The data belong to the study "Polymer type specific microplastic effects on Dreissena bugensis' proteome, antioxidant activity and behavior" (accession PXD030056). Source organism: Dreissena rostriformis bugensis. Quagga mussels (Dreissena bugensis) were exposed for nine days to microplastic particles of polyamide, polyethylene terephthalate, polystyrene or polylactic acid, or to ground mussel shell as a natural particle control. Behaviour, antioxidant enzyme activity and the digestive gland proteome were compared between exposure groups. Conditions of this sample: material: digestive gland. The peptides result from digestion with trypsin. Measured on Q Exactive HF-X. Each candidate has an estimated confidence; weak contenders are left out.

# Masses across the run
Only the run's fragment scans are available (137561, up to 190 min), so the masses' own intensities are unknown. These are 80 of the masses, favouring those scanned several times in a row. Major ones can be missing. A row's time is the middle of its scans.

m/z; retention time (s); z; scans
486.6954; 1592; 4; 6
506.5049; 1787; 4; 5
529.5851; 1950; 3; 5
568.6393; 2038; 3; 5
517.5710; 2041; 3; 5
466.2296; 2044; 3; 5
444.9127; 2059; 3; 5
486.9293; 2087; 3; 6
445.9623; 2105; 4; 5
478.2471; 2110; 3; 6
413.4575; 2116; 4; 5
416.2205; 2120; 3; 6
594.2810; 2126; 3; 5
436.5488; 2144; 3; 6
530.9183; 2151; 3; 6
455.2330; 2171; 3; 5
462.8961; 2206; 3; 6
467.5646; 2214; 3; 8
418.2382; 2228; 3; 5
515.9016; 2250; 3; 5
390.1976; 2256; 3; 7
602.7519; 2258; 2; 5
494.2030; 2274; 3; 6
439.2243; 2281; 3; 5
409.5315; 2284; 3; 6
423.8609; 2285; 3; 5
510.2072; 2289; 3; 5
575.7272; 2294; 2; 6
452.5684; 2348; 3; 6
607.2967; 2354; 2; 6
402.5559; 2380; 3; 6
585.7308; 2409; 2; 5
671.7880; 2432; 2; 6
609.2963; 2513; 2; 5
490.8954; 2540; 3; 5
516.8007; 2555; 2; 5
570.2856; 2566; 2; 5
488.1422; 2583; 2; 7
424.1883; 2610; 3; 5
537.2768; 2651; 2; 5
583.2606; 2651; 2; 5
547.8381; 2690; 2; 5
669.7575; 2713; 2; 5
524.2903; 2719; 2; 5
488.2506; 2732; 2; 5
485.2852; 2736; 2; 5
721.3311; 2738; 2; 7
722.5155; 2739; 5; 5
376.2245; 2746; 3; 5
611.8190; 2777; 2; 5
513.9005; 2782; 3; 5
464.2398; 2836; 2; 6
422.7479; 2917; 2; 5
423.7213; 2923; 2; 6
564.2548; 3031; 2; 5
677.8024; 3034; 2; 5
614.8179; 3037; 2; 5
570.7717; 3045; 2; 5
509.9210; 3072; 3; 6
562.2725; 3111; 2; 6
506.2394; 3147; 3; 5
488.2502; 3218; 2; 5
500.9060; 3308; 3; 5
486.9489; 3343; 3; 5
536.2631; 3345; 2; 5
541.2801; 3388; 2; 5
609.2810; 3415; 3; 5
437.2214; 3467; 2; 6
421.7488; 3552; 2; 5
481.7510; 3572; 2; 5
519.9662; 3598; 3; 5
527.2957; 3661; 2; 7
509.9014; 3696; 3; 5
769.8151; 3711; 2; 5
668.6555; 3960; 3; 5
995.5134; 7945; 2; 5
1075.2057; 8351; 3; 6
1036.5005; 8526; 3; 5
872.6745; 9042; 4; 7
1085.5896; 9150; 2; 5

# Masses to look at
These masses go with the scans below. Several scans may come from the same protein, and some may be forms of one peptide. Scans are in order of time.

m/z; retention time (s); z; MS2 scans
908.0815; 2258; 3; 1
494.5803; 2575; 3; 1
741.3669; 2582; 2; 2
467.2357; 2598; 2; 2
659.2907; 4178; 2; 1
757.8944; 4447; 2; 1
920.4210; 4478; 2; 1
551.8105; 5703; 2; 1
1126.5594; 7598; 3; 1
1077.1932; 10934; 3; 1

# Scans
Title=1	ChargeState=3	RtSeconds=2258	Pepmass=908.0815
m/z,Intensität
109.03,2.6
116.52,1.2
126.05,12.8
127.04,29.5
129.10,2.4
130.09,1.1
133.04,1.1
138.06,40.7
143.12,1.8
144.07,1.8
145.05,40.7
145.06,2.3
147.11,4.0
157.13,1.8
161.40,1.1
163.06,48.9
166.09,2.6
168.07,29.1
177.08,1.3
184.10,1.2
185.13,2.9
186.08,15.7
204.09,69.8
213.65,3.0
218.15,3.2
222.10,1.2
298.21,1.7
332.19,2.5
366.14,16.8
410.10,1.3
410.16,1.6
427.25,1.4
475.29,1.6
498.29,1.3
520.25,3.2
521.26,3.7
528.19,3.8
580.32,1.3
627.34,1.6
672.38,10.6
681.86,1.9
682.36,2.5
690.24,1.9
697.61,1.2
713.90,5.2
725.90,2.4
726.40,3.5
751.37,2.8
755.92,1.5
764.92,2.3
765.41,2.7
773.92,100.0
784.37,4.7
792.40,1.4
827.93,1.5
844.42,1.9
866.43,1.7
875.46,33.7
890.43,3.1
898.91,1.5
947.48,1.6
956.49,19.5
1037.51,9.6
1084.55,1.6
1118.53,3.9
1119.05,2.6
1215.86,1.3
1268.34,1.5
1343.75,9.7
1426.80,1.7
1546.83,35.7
Proposed peptides: no reliable match

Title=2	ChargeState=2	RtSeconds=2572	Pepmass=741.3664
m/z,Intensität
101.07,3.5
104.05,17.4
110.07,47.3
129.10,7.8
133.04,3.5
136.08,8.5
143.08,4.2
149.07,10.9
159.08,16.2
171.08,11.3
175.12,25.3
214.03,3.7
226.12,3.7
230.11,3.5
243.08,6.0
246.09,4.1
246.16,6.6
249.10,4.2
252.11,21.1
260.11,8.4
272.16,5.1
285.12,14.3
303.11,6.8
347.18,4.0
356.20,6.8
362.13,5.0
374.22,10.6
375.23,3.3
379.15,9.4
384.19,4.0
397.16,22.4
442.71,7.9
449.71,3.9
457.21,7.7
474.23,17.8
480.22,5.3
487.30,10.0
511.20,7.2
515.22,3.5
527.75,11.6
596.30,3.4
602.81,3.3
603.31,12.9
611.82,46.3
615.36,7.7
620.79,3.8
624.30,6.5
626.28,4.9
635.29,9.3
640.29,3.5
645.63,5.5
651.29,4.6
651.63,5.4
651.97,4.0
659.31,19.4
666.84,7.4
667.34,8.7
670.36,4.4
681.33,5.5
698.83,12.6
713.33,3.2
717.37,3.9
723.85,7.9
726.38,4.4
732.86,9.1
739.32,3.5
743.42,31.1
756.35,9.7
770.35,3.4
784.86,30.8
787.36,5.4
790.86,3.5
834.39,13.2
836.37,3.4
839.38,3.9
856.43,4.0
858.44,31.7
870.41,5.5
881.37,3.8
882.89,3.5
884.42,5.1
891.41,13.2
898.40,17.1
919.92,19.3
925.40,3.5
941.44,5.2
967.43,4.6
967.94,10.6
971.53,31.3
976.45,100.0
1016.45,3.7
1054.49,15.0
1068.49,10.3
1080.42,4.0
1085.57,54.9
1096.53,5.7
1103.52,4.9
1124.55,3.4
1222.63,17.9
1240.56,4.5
Proposed peptides:
1. MQHNLDQQIQAR | near certain
Source protein: EF-hand domain-containing protein (DPMN_155818, A0A9D4JBQ5, Dreissena polymorpha)
What each peak is: 175.12 is y1, 246.16 is y2, 374.22 is y3, 487.30 is y4, 615.36 is y5, 743.42 is y6, 858.44 is y7, 971.53 is y8, 1085.57 is y9, 1222.63 is y10, 611.82 is y10(2+), 260.11 is b2, 397.16 is b3, 511.20 is b4, 624.30 is b5, 739.32 is b6, 726.38 is y6-17, 602.81 is y10-18(2+), 603.31 is y10-17(2+), 666.84 is y11-18(2+), 667.34 is y11-17(2+), 243.08 is b2-17, 379.15 is b3-18, 596.30 is a5, 732.86 is parent-17(2+), 252.11 is internal HN, 480.22 is internal HNLD, 101.07 is imm Q, 104.05 is imm M, 110.07 is imm H

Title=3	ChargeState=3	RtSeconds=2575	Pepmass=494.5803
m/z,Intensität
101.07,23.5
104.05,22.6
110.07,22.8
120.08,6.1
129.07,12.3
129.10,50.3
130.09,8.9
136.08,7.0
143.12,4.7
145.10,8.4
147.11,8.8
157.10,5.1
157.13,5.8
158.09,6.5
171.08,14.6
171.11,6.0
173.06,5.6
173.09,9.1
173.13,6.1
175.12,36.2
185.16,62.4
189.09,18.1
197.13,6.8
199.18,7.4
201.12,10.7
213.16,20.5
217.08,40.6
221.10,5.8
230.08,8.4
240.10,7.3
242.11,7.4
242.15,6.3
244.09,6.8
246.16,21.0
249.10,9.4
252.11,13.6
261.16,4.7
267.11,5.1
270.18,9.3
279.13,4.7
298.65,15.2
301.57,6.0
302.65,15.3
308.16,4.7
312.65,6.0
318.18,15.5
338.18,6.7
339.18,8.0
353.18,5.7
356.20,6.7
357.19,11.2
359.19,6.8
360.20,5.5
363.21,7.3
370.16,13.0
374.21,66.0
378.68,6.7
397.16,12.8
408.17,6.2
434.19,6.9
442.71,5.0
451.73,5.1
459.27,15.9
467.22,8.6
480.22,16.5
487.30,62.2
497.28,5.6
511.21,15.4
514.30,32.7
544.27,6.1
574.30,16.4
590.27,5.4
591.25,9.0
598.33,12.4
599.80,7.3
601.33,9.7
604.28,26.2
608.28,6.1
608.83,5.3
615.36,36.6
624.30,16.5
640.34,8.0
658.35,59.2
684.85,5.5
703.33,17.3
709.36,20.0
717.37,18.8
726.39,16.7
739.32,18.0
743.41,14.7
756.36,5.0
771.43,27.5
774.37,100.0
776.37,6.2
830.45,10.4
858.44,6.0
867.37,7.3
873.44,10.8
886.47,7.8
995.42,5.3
Same neutral mass as scan 2, at another charge and at about the same time. Shared peaks include scan 2's b6, y1, y2, y3, y4, y5, y6 and y7.
Proposed peptides:
1. MQHNLDQQIQAR | near certain
Source protein: EF-hand domain-containing protein (DPMN_155818, A0A9D4JBQ5, Dreissena polymorpha)
What each peak is: 175.12 is y1, 246.16 is y2, 374.21 is y3, 487.30 is y4, 615.36 is y5, 743.41 is y6, 858.44 is y7, 397.16 is b3, 511.21 is b4, 624.30 is b5, 312.65 is b5(2+), 739.32 is b6, 370.16 is b6(2+), 867.37 is b7, 434.19 is b7(2+), 158.09 is y1-17, 356.20 is y3-18, 357.19 is y3-17, 598.33 is y5-17, 726.39 is y6-17, 480.22 is internal HNLD, 101.07 is imm Q, 104.05 is imm M, 110.07 is imm H
Probable co-eluting peptide: LVAEDVQGR, charge 2, m/z 493.77; its peaks: 213.16 is b2, 360.20 is y3, 459.27 is y4, 574.30 is y5, 703.33 is y6, 774.37 is y7, 873.44 is y8

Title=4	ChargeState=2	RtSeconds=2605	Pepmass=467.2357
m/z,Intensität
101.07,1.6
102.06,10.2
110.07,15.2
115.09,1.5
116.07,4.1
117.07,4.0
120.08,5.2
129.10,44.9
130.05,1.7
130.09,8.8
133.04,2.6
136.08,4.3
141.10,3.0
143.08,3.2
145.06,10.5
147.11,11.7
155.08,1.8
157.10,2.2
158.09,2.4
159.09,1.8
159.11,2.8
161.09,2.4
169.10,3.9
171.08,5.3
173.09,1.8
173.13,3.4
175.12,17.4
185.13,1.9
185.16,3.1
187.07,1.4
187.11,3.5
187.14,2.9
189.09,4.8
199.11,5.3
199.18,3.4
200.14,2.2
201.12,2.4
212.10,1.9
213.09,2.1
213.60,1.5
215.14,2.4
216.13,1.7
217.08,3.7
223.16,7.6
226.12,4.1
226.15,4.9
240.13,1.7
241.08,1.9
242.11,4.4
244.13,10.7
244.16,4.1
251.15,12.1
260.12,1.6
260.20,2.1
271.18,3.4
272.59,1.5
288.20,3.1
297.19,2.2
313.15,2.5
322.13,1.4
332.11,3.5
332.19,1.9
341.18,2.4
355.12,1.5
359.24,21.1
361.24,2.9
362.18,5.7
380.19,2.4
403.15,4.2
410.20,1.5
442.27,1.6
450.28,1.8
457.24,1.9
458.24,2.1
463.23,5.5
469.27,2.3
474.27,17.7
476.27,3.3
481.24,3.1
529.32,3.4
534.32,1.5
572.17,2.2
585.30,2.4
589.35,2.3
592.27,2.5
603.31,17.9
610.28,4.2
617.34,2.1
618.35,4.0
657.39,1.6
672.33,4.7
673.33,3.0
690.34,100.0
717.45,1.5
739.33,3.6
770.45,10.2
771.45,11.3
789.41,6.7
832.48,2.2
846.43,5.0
Proposed peptides:
1. SGVSEDALR | near certain
Source protein: EF-hand domain-containing protein (DPMN_155818, A0A9D4JBQ5, Dreissena polymorpha)
What each peak is: 175.12 is y1, 288.20 is y2, 359.24 is y3, 474.27 is y4, 603.31 is y5, 690.34 is y6, 789.41 is y7, 846.43 is y8, 145.06 is b2, 244.13 is b3, 158.09 is y1-17, 271.18 is y2-17, 457.24 is y4-17, 585.30 is y5-18, 672.33 is y6-18, 226.12 is b3-18, 313.15 is b4-18, 117.07 is a2, 216.13 is a3, 129.10 is internal GV-28, 157.10 is internal GV, 159.11 is internal VS-28, 169.10 is internal VS-18, 185.13 is internal AL, 187.07 is internal DA, 187.11 is internal VS, 189.09 is internal SE-28, 217.08 is internal SE, 332.11 is internal SED, 403.15 is internal SEDA, 102.06 is imm E

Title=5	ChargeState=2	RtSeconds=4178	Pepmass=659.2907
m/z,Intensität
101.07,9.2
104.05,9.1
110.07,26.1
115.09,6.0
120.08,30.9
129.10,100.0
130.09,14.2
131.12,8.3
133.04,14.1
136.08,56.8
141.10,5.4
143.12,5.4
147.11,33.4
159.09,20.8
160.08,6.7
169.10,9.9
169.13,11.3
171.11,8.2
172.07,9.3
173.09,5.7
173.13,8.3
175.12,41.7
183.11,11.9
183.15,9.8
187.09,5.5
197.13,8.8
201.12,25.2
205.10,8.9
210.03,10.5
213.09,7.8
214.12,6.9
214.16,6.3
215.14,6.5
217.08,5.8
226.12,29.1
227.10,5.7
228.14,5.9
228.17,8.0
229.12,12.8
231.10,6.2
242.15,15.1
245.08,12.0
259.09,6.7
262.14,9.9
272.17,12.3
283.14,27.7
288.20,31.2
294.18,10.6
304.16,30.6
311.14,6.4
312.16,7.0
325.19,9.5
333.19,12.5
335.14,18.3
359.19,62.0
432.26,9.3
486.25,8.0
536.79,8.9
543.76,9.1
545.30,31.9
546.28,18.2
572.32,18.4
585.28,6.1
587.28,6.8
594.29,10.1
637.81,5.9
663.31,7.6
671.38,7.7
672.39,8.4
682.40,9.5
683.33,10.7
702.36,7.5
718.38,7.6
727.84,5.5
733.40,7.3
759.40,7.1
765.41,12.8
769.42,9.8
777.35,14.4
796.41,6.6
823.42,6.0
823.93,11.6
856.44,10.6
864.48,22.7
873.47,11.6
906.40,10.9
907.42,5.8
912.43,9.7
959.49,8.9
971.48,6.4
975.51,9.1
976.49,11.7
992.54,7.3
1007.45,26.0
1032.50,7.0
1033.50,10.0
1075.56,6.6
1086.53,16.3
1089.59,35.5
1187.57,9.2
Proposed peptides: no confident match

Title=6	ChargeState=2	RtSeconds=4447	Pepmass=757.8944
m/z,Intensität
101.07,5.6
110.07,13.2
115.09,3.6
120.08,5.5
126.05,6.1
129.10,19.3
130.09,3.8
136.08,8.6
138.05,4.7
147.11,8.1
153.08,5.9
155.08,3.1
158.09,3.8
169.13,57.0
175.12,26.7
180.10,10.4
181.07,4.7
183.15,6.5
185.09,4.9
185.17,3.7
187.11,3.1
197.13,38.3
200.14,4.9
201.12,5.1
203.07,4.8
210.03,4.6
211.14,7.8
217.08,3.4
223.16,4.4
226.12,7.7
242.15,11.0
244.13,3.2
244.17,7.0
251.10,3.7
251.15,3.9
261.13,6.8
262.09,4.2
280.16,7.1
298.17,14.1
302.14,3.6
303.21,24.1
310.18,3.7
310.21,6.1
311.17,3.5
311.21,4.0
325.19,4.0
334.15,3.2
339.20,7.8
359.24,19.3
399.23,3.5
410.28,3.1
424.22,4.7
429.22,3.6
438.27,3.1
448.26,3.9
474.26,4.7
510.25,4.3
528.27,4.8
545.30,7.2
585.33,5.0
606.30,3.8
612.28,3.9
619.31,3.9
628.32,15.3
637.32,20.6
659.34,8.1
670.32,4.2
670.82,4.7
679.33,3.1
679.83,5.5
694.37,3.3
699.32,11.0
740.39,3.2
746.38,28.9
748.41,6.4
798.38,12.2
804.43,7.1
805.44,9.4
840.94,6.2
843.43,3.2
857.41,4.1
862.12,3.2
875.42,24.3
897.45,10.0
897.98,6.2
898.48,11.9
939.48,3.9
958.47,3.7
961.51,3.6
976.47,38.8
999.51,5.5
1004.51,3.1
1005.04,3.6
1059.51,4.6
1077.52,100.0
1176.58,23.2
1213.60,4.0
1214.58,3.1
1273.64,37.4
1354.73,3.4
Proposed peptides:
1. GALPVTTESNADALR | near certain
Source protein: Uncharacterized protein (DPMN_149128, A0A9D4J4F7, Dreissena polymorpha)
What each peak is: 175.12 is y1, 359.24 is y3, 474.26 is y4, 545.30 is y5, 659.34 is y6, 746.38 is y7, 875.42 is y8, 976.47 is y9, 1077.52 is y10, 1176.58 is y11, 1273.64 is y12, 637.32 is y12(2+), 242.15 is b3, 339.20 is b4, 438.27 is b5, 158.09 is y1-17, 857.41 is y8-18, 1059.51 is y10-18, 628.32 is y12-18(2+), 101.07 is a2, 311.21 is a4, 169.13 is internal PV-28, 183.15 is internal LP-28, 197.13 is internal PV, 201.12 is internal VT, 211.14 is internal LP, 217.08 is internal ES, 280.16 is internal PVT-18, 298.17 is internal PVT, 310.21 is internal LPV, 399.23 is internal PVTT, 528.27 is internal PVTTE

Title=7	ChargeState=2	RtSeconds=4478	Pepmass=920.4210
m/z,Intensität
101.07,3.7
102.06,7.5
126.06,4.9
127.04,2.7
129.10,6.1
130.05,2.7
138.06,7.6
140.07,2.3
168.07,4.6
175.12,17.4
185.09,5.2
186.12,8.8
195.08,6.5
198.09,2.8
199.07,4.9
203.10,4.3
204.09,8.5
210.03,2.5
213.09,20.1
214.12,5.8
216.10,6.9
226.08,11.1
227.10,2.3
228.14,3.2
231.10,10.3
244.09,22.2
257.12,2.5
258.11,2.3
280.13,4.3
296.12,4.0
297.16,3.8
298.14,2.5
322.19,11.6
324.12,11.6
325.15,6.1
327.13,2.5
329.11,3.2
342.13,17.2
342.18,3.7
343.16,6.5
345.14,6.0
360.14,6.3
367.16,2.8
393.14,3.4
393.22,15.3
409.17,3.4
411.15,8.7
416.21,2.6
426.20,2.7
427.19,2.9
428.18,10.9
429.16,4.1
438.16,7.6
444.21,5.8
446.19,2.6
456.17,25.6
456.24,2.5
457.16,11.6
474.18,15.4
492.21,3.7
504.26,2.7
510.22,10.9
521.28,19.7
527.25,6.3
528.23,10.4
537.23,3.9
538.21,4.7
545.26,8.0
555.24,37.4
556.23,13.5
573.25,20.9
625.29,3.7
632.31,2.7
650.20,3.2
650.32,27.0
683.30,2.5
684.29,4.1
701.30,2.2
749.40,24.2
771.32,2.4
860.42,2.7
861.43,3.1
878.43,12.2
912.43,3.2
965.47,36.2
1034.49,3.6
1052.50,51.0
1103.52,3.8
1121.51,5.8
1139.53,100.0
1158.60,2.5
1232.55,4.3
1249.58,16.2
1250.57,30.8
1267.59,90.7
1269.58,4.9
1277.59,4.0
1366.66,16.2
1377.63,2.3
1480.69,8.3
Proposed peptides:
1. ETENVQSSSEVEQAFR | near certain
Source protein: EF-hand domain-containing protein (DPMN_155818, A0A9D4JBQ5, Dreissena polymorpha)
What each peak is: 175.12 is y1, 322.19 is y2, 393.22 is y3, 521.28 is y4, 650.32 is y5, 749.40 is y6, 878.43 is y7, 965.47 is y8, 1052.50 is y9, 1139.53 is y10, 1267.59 is y11, 1366.66 is y12, 1480.69 is y13, 231.10 is b2, 360.14 is b3, 474.18 is b4, 573.25 is b5, 701.30 is b6, 504.26 is y4-17, 632.31 is y5-18, 860.42 is y7-18, 1034.49 is y9-18, 1121.51 is y10-18, 1249.58 is y11-18, 1250.57 is y11-17, 625.29 is y11-18(2+), 213.09 is b2-18, 342.13 is b3-18, 456.17 is b4-18, 457.16 is b4-17, 555.24 is b5-18, 683.30 is b6-18, 684.29 is b6-17, 771.32 is b7-17, 102.06 is a1, 203.10 is a2, 446.19 is a4, 545.26 is a5, 186.12 is internal NV-28, 198.09 is internal QS-18, 214.12 is internal NV, 216.10 is internal QS, 226.08 is internal EN-18, 228.14 is internal VQ, 244.09 is internal EN, 258.11 is internal EQ, 325.15 is internal ENV-18, 327.13 is internal TEN-18, 342.18 is internal NVQ, 343.16 is internal ENV, 345.14 is internal TEN, 444.21 is internal TENV, 101.07 is imm Q

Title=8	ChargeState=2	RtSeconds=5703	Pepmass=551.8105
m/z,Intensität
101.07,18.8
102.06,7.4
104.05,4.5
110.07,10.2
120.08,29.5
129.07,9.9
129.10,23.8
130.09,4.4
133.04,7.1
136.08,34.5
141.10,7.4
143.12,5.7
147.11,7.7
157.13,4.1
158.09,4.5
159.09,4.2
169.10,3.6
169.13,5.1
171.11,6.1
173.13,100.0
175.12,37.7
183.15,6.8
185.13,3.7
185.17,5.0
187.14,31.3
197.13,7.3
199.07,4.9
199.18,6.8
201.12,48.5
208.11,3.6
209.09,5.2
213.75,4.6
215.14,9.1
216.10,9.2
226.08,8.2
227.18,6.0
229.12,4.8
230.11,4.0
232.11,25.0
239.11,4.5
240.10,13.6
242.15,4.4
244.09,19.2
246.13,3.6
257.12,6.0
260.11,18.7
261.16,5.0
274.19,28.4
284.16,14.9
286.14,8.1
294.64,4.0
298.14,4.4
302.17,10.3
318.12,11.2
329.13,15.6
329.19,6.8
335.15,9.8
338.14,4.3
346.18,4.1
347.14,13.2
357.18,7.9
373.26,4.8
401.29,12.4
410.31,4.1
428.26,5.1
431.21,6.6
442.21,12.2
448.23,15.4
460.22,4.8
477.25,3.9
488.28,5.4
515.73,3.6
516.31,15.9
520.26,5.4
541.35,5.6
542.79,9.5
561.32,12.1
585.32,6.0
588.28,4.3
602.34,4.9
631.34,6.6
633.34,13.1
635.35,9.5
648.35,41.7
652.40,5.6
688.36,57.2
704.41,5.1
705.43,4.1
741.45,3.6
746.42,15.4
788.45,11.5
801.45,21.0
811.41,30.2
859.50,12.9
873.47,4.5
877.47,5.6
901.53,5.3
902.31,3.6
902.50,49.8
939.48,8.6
Proposed peptides: unknown
Several fragments fit a peptide of similar m/z: C(cam)VSLQQQYSLLC(cam)R, charge 3, m/z 552.27; its peaks: 175.12 is y1, 260.11 is b2, 335.15 is y2, 347.14 is b3, 448.23 is y3, 460.22 is b4, 561.32 is y4, 588.28 is b5, 648.35 is y5, 811.41 is y6

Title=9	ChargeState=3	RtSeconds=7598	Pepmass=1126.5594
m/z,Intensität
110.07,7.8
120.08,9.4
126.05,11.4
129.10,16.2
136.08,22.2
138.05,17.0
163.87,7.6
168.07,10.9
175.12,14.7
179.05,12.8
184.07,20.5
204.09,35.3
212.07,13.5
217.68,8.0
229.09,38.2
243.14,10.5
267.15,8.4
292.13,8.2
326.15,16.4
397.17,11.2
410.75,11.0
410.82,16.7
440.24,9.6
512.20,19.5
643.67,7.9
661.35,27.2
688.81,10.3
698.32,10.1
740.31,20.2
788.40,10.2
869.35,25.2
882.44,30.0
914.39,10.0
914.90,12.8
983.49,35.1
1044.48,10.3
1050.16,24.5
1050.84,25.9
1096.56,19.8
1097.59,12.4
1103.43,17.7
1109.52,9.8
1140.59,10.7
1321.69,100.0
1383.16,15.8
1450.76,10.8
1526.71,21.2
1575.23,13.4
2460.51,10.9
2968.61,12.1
Proposed peptides: not identified

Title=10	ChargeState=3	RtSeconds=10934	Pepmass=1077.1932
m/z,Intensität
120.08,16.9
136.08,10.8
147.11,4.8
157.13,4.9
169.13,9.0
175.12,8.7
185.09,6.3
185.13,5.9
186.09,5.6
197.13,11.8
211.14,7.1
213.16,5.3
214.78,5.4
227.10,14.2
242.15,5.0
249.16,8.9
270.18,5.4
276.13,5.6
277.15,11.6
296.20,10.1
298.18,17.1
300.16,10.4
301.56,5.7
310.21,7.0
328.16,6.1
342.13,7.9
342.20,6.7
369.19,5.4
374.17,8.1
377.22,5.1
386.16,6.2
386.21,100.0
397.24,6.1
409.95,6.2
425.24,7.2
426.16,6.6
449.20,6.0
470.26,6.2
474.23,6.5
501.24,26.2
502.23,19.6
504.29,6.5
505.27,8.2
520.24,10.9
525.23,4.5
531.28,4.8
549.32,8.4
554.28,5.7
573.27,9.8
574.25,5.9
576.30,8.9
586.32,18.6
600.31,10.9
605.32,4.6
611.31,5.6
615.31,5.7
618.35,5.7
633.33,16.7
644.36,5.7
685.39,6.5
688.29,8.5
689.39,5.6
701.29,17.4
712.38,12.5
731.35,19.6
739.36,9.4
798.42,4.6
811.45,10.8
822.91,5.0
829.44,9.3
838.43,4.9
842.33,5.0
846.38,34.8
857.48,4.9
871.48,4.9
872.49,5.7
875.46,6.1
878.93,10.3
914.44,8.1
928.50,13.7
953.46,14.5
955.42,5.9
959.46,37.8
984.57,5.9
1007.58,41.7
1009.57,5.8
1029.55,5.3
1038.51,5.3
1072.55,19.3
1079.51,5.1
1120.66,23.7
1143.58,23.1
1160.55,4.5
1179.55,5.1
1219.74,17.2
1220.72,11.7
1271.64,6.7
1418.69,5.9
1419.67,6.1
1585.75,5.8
Proposed peptides:
1. ALGC(cam)DLPVVEEGQVDPEFQAILDMVDPNR as its M+3 isotope | near certain
Source protein: EF-hand domain-containing protein (DPMN_155818, A0A9D4JBQ5, Dreissena polymorpha)
What each peak is: 175.12 is y1, 386.21 is y3, 501.24 is y4, 600.31 is y5, 731.35 is y6, 846.38 is y7, 959.46 is y8, 1072.55 is y9, 1143.58 is y10, 1271.64 is y11, 1418.69 is y12, 822.91 is y14(2+), 185.13 is b2, 242.15 is b3, 369.19 is y3-17, 157.13 is a2, 296.20 is internal PVV, 310.21 is internal LPV, 342.13 is internal DPE, 342.20 is internal ILD, 374.17 is internal PEF, 425.24 is internal DLPV, 502.23 is internal PEFQ, 554.28 is internal PVVEE, 573.27 is internal PEFQA, 120.08 is imm F

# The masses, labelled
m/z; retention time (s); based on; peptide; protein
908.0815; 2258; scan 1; not assigned; -
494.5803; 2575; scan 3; MQHNLDQQIQAR; EF-hand domain-containing protein (A0A9D4JBQ5)
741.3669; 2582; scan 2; MQHNLDQQIQAR; EF-hand domain-containing protein (A0A9D4JBQ5)
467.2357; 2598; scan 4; SGVSEDALR; EF-hand domain-containing protein (A0A9D4JBQ5)
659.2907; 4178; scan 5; not assigned; -
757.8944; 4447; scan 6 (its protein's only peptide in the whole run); GALPVTTESNADALR; Uncharacterized protein (A0A9D4J4F7) (rests on one peptide)
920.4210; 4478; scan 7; ETENVQSSSEVEQAFR; EF-hand domain-containing protein (A0A9D4JBQ5)
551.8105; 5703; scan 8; not assigned; -
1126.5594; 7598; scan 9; not assigned; -
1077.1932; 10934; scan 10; ALGC(cam)DLPVVEEGQVDPEFQAILDMVDPNR as its M+3 isotope; EF-hand domain-containing protein (A0A9D4JBQ5)

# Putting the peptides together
- Scans 2, 3, 4, 7 and 10: 4 peptides of EF-hand domain-containing protein (DPMN_155818, A0A9D4JBQ5, Dreissena polymorpha). These scans cover residues 71-82, 85-93, 121-149 and 166-181 of its 239 residues.